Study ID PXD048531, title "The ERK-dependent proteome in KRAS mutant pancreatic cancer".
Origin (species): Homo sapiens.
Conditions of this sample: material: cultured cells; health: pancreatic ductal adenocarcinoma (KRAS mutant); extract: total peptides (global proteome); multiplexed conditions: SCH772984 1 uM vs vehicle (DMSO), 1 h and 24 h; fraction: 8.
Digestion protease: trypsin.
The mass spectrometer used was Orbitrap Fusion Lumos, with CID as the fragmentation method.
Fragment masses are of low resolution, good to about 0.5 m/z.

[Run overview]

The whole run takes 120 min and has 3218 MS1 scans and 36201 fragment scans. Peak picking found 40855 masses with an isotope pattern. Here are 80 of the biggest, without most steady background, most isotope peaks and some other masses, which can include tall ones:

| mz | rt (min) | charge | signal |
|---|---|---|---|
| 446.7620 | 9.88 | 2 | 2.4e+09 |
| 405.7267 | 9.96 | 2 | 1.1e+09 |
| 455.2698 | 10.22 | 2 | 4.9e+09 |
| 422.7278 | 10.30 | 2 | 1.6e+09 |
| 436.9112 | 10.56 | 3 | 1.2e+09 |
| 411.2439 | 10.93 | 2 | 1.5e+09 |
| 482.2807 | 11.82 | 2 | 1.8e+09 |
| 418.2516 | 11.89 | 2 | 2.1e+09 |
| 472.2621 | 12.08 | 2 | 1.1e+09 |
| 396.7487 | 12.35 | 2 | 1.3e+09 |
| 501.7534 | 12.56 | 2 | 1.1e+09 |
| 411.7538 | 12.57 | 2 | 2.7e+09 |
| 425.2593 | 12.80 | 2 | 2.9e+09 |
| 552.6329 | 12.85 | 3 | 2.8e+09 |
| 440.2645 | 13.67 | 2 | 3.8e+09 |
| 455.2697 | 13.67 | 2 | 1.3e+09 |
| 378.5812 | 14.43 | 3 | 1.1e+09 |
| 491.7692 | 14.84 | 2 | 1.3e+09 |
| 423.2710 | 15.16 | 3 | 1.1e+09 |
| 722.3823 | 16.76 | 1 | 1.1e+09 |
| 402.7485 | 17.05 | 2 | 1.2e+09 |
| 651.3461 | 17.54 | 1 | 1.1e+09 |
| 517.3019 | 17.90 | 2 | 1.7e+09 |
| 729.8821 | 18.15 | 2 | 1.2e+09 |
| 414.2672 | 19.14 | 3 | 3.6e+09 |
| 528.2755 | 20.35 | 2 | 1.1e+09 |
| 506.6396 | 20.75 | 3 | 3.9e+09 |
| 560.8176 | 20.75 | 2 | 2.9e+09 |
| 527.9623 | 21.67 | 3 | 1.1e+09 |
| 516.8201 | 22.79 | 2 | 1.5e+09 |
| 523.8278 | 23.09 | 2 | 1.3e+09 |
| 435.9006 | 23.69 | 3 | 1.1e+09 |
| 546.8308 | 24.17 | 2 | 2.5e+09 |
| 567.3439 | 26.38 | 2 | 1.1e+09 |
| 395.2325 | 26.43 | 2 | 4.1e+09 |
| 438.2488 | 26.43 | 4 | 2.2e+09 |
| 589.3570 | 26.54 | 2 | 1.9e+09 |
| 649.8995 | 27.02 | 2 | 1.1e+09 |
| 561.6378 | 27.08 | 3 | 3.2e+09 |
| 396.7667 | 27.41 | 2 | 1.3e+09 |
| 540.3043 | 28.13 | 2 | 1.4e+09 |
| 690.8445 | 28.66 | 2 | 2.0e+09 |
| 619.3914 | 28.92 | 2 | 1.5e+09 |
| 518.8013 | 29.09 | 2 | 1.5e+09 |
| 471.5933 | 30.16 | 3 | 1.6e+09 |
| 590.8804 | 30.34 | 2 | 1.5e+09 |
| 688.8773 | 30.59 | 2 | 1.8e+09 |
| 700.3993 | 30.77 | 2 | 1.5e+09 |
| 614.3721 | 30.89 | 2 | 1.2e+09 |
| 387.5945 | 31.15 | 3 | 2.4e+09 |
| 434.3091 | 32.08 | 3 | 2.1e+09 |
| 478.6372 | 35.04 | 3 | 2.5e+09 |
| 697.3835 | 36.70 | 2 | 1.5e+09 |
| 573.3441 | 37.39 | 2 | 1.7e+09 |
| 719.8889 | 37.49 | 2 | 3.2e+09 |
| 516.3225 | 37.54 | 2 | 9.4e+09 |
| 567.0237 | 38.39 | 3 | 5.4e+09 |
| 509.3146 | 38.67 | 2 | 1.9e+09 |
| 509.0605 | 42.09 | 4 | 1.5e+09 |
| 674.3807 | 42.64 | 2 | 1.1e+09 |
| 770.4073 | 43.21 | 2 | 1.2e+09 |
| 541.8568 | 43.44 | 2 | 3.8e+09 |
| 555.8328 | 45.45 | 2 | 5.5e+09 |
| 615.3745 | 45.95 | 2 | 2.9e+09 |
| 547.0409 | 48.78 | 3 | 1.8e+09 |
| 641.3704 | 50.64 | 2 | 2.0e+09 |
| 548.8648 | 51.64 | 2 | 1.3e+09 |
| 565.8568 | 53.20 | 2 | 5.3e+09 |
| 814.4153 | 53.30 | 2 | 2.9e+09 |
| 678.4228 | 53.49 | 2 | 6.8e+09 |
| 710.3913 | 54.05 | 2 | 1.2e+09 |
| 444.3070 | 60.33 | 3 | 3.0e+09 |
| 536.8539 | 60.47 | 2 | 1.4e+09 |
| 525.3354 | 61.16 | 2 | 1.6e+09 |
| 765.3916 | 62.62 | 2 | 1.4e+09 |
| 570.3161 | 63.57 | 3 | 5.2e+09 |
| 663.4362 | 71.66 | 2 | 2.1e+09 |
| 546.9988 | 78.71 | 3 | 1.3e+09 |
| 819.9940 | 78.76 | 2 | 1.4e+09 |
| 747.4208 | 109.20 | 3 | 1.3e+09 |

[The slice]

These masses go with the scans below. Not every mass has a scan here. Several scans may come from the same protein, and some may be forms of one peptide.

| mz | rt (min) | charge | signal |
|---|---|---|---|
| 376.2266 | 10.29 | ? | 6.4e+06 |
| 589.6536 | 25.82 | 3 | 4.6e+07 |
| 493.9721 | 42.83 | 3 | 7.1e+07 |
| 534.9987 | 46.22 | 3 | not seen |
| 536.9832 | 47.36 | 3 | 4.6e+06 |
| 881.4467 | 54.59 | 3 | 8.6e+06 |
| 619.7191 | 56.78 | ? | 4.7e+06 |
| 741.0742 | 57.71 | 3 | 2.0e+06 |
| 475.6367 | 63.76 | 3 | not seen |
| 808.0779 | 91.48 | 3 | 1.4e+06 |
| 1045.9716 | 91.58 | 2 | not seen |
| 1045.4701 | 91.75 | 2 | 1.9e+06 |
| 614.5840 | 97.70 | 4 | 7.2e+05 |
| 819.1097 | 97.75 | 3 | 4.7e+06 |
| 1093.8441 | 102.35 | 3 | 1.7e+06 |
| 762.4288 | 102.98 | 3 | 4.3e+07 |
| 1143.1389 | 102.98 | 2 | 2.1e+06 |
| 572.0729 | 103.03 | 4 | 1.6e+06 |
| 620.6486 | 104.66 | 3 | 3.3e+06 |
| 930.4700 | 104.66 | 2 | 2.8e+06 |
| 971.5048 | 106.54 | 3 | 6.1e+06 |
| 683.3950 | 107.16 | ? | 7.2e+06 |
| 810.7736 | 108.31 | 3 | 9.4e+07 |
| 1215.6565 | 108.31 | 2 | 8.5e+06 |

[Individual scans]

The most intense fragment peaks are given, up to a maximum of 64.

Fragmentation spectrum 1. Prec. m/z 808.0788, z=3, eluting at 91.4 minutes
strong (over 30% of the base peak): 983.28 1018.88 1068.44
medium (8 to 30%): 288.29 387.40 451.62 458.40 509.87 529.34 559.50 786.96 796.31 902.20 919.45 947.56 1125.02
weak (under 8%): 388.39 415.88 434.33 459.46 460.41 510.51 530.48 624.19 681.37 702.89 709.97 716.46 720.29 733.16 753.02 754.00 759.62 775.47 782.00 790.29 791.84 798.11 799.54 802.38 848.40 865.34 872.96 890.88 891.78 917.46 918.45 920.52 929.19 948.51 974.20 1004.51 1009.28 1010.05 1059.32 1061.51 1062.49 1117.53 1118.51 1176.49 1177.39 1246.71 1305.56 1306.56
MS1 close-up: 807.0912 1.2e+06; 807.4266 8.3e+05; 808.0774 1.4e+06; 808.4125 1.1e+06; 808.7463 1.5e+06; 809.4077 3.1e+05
Identified fragments: 288.29: y_2; 387.40: y_3; 388.39: y_3 isotope; 434.33: b_1; 458.40: y_4; 509.87: b_7++; 529.34: y_5; 530.48: y_5 isotope; 559.50: b_8++; 681.37: b_10++; 702.89: y_13++; 709.97: b_11++; 848.40: b_5; 917.46: y_8; 918.45: y_8 isotope; 919.45: b_6; 920.52: b_6 isotope; 947.56: b_15++; 983.28: b_16++; 1004.51: y_9; 1018.88: b_17++; 1061.51: y_10; 1068.44: b_18++; 1117.53: b_8; 1118.51: b_8 isotope; 1125.02: b_19++; 1176.49: y_11; 1246.71: b_9; 1305.56: y_12; 1306.56: y_12 isotope
Peptide call: (+304.21)-EQANTAVVEDGSDC(+57.02)LAAVLR
Chance of being right: 99%
From: Microtubule-actin cross-linking factor 1, isoforms 6/7 (MACF1, O94854)

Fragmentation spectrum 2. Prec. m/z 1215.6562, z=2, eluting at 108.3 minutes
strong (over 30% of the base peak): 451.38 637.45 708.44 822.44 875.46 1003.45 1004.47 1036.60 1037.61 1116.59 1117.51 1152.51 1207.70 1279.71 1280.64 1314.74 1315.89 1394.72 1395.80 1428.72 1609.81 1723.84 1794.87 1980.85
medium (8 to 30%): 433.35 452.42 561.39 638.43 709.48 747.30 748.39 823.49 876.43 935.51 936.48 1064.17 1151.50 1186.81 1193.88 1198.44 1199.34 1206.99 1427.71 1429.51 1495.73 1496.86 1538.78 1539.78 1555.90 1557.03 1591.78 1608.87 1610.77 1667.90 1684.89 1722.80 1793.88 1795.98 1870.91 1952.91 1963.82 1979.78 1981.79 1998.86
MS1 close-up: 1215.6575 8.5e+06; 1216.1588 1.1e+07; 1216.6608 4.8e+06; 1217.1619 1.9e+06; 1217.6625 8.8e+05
Identified fragments: 433.35: b_1 or y_1-H2O; 451.38: y_1; 452.42: y_1 isotope; 561.39: b_2; 637.45: y_2; 638.43: y_2 isotope; 708.44: y_3; 709.48: y_3 isotope; 747.30: b_3; 748.39: b_3 isotope; 822.44: y_4; 823.49: y_4 isotope; 875.46: b_4; 876.43: b_4 isotope; 935.51: y_5 or y_12++; 1003.45: b_5; 1036.60: y_6; 1116.59: b_6; 1151.50: y_7; 1206.99: p-H2O++; 1279.71: b_7; 1314.74: y_8; 1394.72: b_8; 1427.71: y_9; 1495.73: b_9; 1496.86: b_9 isotope; 1538.78: y_10-NH3; 1555.90: y_10; 1591.78: b_10-NH3; 1608.87: b_10; 1722.80: b_11; 1793.88: b_12
Peptide call: (+304.21)-QQWQQLYDTLNAWK(+304.21)
Chance of being right: 99%
From: Eukaryotic translation initiation factor 3 subunit M (EIF3M, Q7L2H7)

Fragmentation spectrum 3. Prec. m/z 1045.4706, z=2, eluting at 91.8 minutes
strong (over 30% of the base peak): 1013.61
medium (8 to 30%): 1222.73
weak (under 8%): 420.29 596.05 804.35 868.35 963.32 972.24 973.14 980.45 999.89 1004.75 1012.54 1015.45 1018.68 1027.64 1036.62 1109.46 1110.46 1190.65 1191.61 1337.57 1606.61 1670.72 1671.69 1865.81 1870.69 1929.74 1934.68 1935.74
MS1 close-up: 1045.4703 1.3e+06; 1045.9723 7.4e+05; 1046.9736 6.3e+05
Identified fragments: 420.29: b_1; 868.35: b_5; 980.45: y_7; 1036.62: p-H2O++; 1109.46: y_8; 1110.46: b_7; 1222.73: y_9; 1337.57: y_10; 1670.72: y_13; 1671.69: b_11
Peptide call: (+304.21)-DM(+15.99)GEDLEC(+57.02)LC(+57.02)QIMR
Chance of being right: 90%
From: Eukaryotic translation initiation factor 4 gamma 2 (EIF4G2, P78344)

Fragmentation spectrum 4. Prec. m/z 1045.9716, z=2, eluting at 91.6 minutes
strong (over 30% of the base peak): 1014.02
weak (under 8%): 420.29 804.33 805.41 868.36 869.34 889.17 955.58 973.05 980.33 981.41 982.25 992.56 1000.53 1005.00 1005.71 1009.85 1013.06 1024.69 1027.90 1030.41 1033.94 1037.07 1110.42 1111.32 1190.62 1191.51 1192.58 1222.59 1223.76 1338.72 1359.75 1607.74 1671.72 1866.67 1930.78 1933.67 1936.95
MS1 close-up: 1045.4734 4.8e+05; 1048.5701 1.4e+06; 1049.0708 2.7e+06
Identified fragments: 868.36: b_5; 869.34: b_5 isotope; 980.33: y_7; 1222.59: y_9; 1671.72: b_11
Peptide call: (+304.21)-DM(+15.99)GEDLEC(+57.02)LC(+57.02)QIMR at M+1
Chance of being right: 80%
From: Eukaryotic translation initiation factor 4 gamma 2 (EIF4G2, P78344), if the peptide is right

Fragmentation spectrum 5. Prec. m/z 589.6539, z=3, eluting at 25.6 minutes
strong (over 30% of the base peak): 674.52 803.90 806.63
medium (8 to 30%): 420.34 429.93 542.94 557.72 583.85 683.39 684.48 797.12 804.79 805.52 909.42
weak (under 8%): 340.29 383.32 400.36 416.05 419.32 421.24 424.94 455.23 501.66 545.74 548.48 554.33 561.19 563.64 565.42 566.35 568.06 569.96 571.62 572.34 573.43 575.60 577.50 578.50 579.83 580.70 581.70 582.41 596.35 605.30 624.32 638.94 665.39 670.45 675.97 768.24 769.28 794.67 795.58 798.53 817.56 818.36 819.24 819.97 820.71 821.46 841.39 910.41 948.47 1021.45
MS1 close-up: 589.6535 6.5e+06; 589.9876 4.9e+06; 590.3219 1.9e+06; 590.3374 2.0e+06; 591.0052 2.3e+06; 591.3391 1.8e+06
Identified fragments: 400.36: y_4; 420.34: b_1; 421.24: b_1 isotope; 429.93: b_6++; 542.94: b_8++; 583.85: p-H2O+++; 596.35: y_6; 605.30: b_4; 674.52: y_14++; 683.39: y_7; 684.48: b_11++; 797.12: b_14++; 909.42: y_9; 910.41: y_9 isotope
Peptide call: (+304.21)-DAGGPRPESPVPAGR
Chance of being right: 99%
From: Phosphatidylserine synthase 2 (PTDSS2, Q9BVG9)

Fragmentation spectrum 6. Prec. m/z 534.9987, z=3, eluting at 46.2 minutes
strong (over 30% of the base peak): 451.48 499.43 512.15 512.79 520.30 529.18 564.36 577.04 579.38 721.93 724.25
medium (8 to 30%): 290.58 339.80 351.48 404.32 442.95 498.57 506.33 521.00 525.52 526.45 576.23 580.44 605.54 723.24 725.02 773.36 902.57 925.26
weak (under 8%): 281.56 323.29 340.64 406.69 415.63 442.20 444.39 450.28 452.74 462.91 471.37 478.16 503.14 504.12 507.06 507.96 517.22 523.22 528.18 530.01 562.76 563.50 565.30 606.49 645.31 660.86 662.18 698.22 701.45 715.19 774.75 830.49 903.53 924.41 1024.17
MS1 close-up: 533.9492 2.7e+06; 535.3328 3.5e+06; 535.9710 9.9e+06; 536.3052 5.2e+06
Identified fragments: 351.48: y_3++; 404.32: b_1; 442.95: b_5-H2O++; 451.48: y_1; 520.30: b_6++; 529.18: p-H2O+++; 564.36: y_2; 565.30: y_2 isotope; 577.04: b_7++; 645.31: b_3; 701.45: y_3; 773.36: b_4; 830.49: y_4; 902.57: b_5; 903.53: b_5 isotope
Peptide call: (+304.21)-VQLQEHLK(+304.21)
Chance of being right: 99%
From: Metaxin-3 (MTX3, Q5HYI7)

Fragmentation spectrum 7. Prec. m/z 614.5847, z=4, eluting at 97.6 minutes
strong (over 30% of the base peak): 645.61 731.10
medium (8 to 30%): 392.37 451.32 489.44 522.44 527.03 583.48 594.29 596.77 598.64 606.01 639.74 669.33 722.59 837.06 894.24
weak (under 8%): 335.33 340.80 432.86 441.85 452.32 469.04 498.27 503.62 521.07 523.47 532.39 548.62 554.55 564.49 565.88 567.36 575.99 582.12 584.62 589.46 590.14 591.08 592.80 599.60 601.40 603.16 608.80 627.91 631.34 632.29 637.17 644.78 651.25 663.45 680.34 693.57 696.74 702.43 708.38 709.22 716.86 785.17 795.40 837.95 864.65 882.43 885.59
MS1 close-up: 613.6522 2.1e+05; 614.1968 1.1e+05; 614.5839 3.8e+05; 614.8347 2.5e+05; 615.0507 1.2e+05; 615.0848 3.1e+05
Identified fragments: 392.37: y_4++ or a_1; 451.32: y_1; 452.32: y_1 isotope; 522.44: y_2; 523.47: y_2 isotope; 527.03: b_7++; 567.36: b_2; 583.48: b_8++; 639.74: b_9++; 645.61: y_8++; 669.33: y_3; 680.34: b_3; 702.43: y_9++; 731.10: y_10++; 795.40: b_4; 837.06: b_12++; 882.43: b_5; 894.24: b_13++
Peptide call: (+304.21)-DFIDSLGLLHEQNM(+15.99)AK(+304.21)
Chance of being right: 99%
From: Eukaryotic translation initiation factor 3 subunit M (EIF3M, Q7L2H7)

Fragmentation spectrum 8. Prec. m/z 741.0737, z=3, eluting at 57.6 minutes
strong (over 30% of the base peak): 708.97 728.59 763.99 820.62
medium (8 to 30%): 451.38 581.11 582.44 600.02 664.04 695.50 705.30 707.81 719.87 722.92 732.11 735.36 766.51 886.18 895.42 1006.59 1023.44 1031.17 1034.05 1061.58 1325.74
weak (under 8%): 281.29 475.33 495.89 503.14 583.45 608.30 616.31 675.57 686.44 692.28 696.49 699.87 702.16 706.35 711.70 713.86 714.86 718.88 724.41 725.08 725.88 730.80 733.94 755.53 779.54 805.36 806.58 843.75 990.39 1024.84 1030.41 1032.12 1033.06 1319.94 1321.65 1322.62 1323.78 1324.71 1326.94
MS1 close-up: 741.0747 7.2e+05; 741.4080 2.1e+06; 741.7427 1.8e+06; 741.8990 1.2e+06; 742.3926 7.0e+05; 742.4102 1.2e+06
Identified fragments: 451.38: y_1; 581.11: y_7++; 582.44: y_2; 583.45: y_2 isotope; 600.02: b_8++; 616.31: y_8++; 664.04: b_9++; 692.28: b_3; 695.50: y_3; 696.49: y_3 isotope; 699.87: y_10-H2O++; 708.97: y_10++; 728.59: b_10++; 735.36: p-H2O+++; 763.99: b_11++; 766.51: y_4; 805.36: b_4; 820.62: b_12++; 886.18: b_13++; 895.42: y_5; 1006.59: y_6-NH3; 1061.58: b_7
Peptide call: (+304.21)-MQQLNAAHQEALMK(+304.21)
Chance of being right: 99%
From: Kinetochore protein Nuf2 (NUF2, Q9BZD4)

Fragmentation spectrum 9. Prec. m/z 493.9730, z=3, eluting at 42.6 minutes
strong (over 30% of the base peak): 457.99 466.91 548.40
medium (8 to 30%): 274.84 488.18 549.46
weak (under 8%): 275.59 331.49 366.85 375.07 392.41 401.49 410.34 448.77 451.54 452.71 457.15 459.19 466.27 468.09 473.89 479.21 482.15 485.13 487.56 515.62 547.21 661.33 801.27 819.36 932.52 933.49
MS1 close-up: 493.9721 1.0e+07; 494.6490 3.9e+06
Identified fragments: 274.84: y_2++; 331.49: y_3++; 366.85: b_4++; 410.34: b_5++; 451.54: y_1; 457.99: b_6-H2O++; 466.91: b_6++; 488.18: p-H2O+++; 548.40: y_2; 549.46: y_2 isotope; 819.36: b_5; 932.52: b_6; 933.49: b_6 isotope
Peptide call: (+304.21)-TQPTSLPK(+304.21)
Chance of being right: 80%
Close rivals: (+304.21)-DQLATVPK(+304.21) (15%)
The fragments do not clearly separate these candidates.
From: Microtubule-associated protein 4 (MAP4, P27816), if the peptide is right

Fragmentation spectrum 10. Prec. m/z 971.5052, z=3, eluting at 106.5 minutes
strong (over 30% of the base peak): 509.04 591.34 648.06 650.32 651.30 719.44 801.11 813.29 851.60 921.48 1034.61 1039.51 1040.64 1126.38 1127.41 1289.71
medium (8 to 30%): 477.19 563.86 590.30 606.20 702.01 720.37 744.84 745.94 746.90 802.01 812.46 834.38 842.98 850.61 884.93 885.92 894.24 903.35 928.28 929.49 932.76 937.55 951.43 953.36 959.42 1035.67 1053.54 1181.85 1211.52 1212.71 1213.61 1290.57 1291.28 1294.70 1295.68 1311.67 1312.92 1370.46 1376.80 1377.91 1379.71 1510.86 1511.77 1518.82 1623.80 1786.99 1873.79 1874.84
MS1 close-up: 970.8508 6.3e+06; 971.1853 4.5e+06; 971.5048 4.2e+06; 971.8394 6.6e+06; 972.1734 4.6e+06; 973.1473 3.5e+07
Identified fragments: 563.86: y_10++; 591.34: b_8++; 606.20: b_3; 648.06: b_9++; 650.32: y_6; 651.30: y_6 isotope; 702.01: y_12++; 719.44: b_4; 720.37: b_4 isotope; 812.46: b_12++; 813.29: y_7; 834.38: b_5; 884.93: b_13-H2O++; 894.24: b_13++; 903.35: b_6-H2O; 921.48: b_6; 937.55: b_14++; 1034.61: b_7; 1035.67: b_7 isotope; 1039.51: y_9; 1126.38: y_10; 1181.85: b_8; 1289.71: y_11; 1290.57: y_11 isotope; 1294.70: b_9; 1295.68: b_9 isotope; 1510.86: b_11; 1511.77: b_11 isotope; 1623.80: b_12; 1786.99: b_13
Peptide call: (+304.21)-STLIN(+0.98)SLFLTDLYSPEYPGPSHR
Chance of being right: 95%
From: Septin-7 (SEPTIN7, Q16181)

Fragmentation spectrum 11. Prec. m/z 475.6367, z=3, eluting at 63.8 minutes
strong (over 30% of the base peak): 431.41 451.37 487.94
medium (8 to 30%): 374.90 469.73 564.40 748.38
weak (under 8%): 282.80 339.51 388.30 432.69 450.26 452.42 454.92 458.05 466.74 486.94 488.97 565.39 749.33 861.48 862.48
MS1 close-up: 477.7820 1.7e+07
Identified fragments: 282.80: y_2++; 339.51: y_3++; 374.90: b_4++; 431.41: b_5++; 451.37: y_1; 452.42: y_1 isotope; 469.73: p-H2O+++; 487.94: b_6++; 564.40: y_2; 565.39: y_2 isotope; 748.38: b_4; 749.33: b_4 isotope; 861.48: b_5; 862.48: b_5 isotope
Peptide call: (+304.21)-DLSQILK(+304.21)
Chance of being right: 45%
Close rivals: (+304.21)-VSEQLLK(+304.21) (20%); (+304.21)-ATAAELLK(+304.21) (15%)
The fragments do not clearly separate these candidates.

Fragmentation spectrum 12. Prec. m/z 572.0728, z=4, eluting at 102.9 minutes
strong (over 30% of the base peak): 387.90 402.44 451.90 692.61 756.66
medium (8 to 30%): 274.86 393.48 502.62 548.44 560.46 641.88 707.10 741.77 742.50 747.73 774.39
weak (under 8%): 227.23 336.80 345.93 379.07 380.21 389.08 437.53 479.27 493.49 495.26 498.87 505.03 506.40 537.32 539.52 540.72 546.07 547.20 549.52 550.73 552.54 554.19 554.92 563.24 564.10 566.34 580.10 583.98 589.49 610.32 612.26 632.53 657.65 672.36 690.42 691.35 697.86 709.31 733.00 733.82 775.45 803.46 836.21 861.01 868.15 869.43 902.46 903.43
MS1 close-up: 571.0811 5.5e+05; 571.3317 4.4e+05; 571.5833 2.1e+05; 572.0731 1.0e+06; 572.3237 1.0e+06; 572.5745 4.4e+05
Identified fragments: 274.86: y_2++; 387.90: y_4++; 402.44: b_5++; 451.90: b_6++; 502.62: b_7++; 548.44: y_2; 549.52: y_2 isotope; 560.46: y_7++; 583.98: b_8++; 672.36: b_4-H2O; 690.42: b_4; 691.35: b_4 isotope; 692.61: y_9++; 707.10: b_10++; 741.77: y_10++; 747.73: b_11-H2O++; 756.66: b_11++; 774.39: y_4; 775.45: y_4 isotope; 803.46: b_5; 869.43: b_13++; 902.46: b_6; 903.43: b_6 isotope
Peptide call: (+304.21)-GINTLVTYDMVPEPK(+304.21)
Chance of being right: 99%
From: Cytochrome c oxidase subunit 5A, mitochondrial (COX5A, P20674)

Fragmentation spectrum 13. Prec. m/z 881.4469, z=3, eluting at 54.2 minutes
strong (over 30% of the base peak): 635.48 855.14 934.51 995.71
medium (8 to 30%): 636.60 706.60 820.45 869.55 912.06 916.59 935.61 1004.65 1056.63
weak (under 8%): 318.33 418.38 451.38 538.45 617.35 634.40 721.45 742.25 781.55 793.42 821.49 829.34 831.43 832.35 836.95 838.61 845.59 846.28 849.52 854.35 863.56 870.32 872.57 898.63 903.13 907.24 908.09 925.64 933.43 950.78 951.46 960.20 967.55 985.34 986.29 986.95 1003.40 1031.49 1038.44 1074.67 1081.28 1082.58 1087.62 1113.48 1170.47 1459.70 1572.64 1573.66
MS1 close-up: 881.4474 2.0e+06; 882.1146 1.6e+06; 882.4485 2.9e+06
Identified fragments: 318.33: y_3++; 418.38: b_1; 451.38: y_1; 635.48: y_3; 636.60: y_3 isotope; 706.60: y_4; 793.42: y_5; 820.45: b_5; 821.49: b_5 isotope; 829.34: b_13-H2O++; 855.14: y_14++; 863.56: y_6-NH3; 912.06: y_15++; 916.59: b_6-H2O or b_15-H2O++; 925.64: b_15++; 934.51: b_6; 935.61: b_6 isotope; 960.20: b_16-H2O++; 967.55: y_7; 995.71: b_17-H2O++; 1004.65: b_17++
Peptide call: (+304.21)-ISSEVNPPSDETDSSSAPSK(+304.21)
Chance of being right: 99%
From: Eukaryotic translation initiation factor 4 gamma 2 (EIF4G2, P78344)

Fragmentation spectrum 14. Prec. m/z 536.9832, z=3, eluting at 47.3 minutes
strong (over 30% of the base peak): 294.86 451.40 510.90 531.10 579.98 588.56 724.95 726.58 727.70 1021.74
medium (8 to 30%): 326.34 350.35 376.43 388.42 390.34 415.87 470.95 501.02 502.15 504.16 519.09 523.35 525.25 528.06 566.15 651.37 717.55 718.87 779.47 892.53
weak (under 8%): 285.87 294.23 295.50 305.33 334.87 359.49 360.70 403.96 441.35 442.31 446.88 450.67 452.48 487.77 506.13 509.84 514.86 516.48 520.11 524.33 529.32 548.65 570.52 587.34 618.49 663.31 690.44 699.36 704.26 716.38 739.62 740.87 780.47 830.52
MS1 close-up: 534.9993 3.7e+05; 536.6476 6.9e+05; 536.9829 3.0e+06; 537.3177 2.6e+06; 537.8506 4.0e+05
Identified fragments: 294.86: y_2++; 326.34: b_3++; 376.43: b_1; 390.34: b_4++; 415.87: y_4++; 446.88: b_5++; 451.40: y_1; 452.48: y_1 isotope; 470.95: y_5-H2O++; 523.35: b_2; 524.33: b_2 isotope; 531.10: p-H2O+++; 579.98: b_7++; 588.56: y_2; 651.37: b_3; 717.55: y_3; 779.47: b_4; 780.47: b_4 isotope; 830.52: y_4; 892.53: b_5; 1021.74: b_6
Peptide call: (+304.21)-AFQQLEHK(+304.21)
Chance of being right: 99%
From: Testis-specific Y-encoded-like protein 1 (TSPYL1, Q9H0U9)

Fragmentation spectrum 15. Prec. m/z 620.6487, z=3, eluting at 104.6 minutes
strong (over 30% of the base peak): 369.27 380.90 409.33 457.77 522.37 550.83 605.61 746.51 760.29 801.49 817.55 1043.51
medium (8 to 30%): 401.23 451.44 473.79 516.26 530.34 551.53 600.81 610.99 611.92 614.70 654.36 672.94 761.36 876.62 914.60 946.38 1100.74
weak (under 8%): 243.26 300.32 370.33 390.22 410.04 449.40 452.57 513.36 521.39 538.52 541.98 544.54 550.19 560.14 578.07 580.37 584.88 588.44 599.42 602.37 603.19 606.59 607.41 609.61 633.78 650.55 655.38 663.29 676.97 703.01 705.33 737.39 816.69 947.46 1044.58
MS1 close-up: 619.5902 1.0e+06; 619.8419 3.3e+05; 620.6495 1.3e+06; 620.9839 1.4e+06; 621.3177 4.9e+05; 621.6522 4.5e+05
Identified fragments: 369.27: y_3; 370.33: y_3 isotope; 380.90: y_6++; 409.33: y_7++; 473.79: y_8++; 516.26: y_4; 522.37: b_6++; 530.34: y_9++; 550.83: b_7++; 599.42: b_8++; 614.70: p-H2O+++; 654.36: b_3; 655.38: b_3 isotope; 663.29: y_5; 672.94: b_9++; 746.51: b_10++; 760.29: y_6; 761.36: y_6 isotope; 801.49: b_4; 817.55: y_7; 914.60: b_5; 946.38: y_8; 947.46: y_8 isotope; 1043.51: b_6; 1044.58: b_6 isotope; 1100.74: b_7
Peptide call: (+304.21)-SDFFLEGPFM(+15.99)PPR
Chance of being right: 99%
From: Eukaryotic translation initiation factor 4 gamma 2 (EIF4G2, P78344)

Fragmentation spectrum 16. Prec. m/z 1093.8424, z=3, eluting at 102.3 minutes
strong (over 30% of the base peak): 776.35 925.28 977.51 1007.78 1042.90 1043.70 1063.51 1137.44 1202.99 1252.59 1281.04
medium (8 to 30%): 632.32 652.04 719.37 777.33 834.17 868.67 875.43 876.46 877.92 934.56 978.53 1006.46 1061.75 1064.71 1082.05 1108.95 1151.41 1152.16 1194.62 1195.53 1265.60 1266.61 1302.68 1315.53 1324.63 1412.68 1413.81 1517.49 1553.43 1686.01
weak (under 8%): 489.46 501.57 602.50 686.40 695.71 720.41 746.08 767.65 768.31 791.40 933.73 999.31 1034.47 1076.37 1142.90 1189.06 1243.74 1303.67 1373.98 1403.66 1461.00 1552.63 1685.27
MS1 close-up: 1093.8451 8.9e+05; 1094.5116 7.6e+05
Identified fragments: 489.46: b_6++; 602.50: b_8++; 632.32: y_6; 652.04: b_9++; 719.37: y_7; 720.41: y_7 isotope; 776.35: y_8; 777.33: y_8 isotope; 791.40: b_4; 875.43: y_9; 876.46: y_9 isotope; 877.92: b_13++; 934.56: b_14++; 977.51: b_6; 978.53: b_6 isotope; 1006.46: y_10; 1007.78: b_15++; 1034.47: b_16-H2O++; 1043.70: b_16++; 1063.51: y_11; 1064.71: y_11 isotope; 1108.95: b_17++; 1137.44: b_18++; 1152.16: y_22++; 1194.62: y_12; 1195.53: y_12 isotope; 1202.99: b_19++; 1243.74: b_20-H2O++; 1252.59: b_20++; 1265.60: y_13; 1266.61: y_13 isotope; 1281.04: b_21++; 1302.68: b_9; 1303.67: b_9 isotope; 1315.53: b_22-H2O++; 1324.63: b_22++; 1403.66: b_24++; 1412.68: y_14; 1413.81: y_14 isotope; 1552.63: b_11; 1553.43: b_27++
Peptide call: (+304.21)-FSHDADPEVSYN(+0.98)SIFAMGMVGSGTNNAR
Chance of being right: 70%
From: 26S proteasome non-ATPase regulatory subunit 2 (PSMD2, Q13200), if the peptide is right

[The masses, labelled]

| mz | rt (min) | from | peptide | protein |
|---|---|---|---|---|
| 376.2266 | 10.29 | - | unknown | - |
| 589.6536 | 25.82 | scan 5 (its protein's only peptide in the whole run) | (+304.21)-DAGGPRPESPVPAGR | PTDSS2 (rests on one peptide) |
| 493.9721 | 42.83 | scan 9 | (+304.21)-TQPTSLPK(+304.21) (uncertain) | MAP4, if the peptide is right |
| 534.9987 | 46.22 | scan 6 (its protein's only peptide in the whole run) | (+304.21)-VQLQEHLK(+304.21) | MTX3 (rests on one peptide) |
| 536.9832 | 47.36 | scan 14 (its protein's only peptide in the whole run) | (+304.21)-AFQQLEHK(+304.21) | TSPYL1 (rests on one peptide) |
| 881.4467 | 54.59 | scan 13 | (+304.21)-ISSEVNPPSDETDSSSAPSK(+304.21) | EIF4G2 |
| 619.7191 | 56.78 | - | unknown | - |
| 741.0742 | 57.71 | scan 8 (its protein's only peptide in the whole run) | (+304.21)-MQQLNAAHQEALMK(+304.21) | NUF2 (rests on one peptide) |
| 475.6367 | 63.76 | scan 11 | (+304.21)-DLSQILK(+304.21) (only a guess) | - |
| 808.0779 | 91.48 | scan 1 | (+304.21)-EQANTAVVEDGSDC(+57.02)LAAVLR | MACF1 |
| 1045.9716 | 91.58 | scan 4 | (+304.21)-DM(+15.99)GEDLEC(+57.02)LC(+57.02)QIMR at M+1 (uncertain) | EIF4G2, if the peptide is right |
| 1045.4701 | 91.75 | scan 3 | (+304.21)-DM(+15.99)GEDLEC(+57.02)LC(+57.02)QIMR | EIF4G2 |
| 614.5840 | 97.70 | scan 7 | (+304.21)-DFIDSLGLLHEQNM(+15.99)AK(+304.21) | EIF3M |
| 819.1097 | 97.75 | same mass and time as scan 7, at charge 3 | (+304.21)-DFIDSLGLLHEQNM(+15.99)AK(+304.21) | EIF3M |
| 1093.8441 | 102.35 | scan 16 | (+304.21)-FSHDADPEVSYN(+0.98)SIFAMGMVGSGTNNAR (uncertain) | PSMD2, if the peptide is right |
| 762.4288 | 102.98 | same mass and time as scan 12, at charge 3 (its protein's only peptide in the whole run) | (+304.21)-GINTLVTYDMVPEPK(+304.21) | COX5A (rests on one peptide) |
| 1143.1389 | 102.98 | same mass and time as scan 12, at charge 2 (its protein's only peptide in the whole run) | (+304.21)-GINTLVTYDMVPEPK(+304.21) | COX5A (rests on one peptide) |
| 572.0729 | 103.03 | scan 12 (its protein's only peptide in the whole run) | (+304.21)-GINTLVTYDMVPEPK(+304.21) | COX5A (rests on one peptide) |
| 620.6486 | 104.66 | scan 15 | (+304.21)-SDFFLEGPFM(+15.99)PPR | EIF4G2 |
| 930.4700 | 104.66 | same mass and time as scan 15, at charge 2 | (+304.21)-SDFFLEGPFM(+15.99)PPR | EIF4G2 |
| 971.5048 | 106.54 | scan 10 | (+304.21)-STLIN(+0.98)SLFLTDLYSPEYPGPSHR | SEPTIN7 |
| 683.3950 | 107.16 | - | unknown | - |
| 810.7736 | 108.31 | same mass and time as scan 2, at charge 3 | (+304.21)-QQWQQLYDTLNAWK(+304.21) | EIF3M |
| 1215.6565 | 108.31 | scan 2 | (+304.21)-QQWQQLYDTLNAWK(+304.21) | EIF3M |

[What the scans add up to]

- Scans 2 and 7: 2 peptides of Eukaryotic translation initiation factor 3 subunit M (EIF3M, Q7L2H7). These scans cover residues 261-276 and 345-358 of its 374 residues.
- Scans 3, 13 and 15: 3 peptides of Eukaryotic translation initiation factor 4 gamma 2 (EIF4G2, P78344). These scans cover residues 246-259, 348-360 and 780-799 of its 907 residues. Scan 4 may belong here too.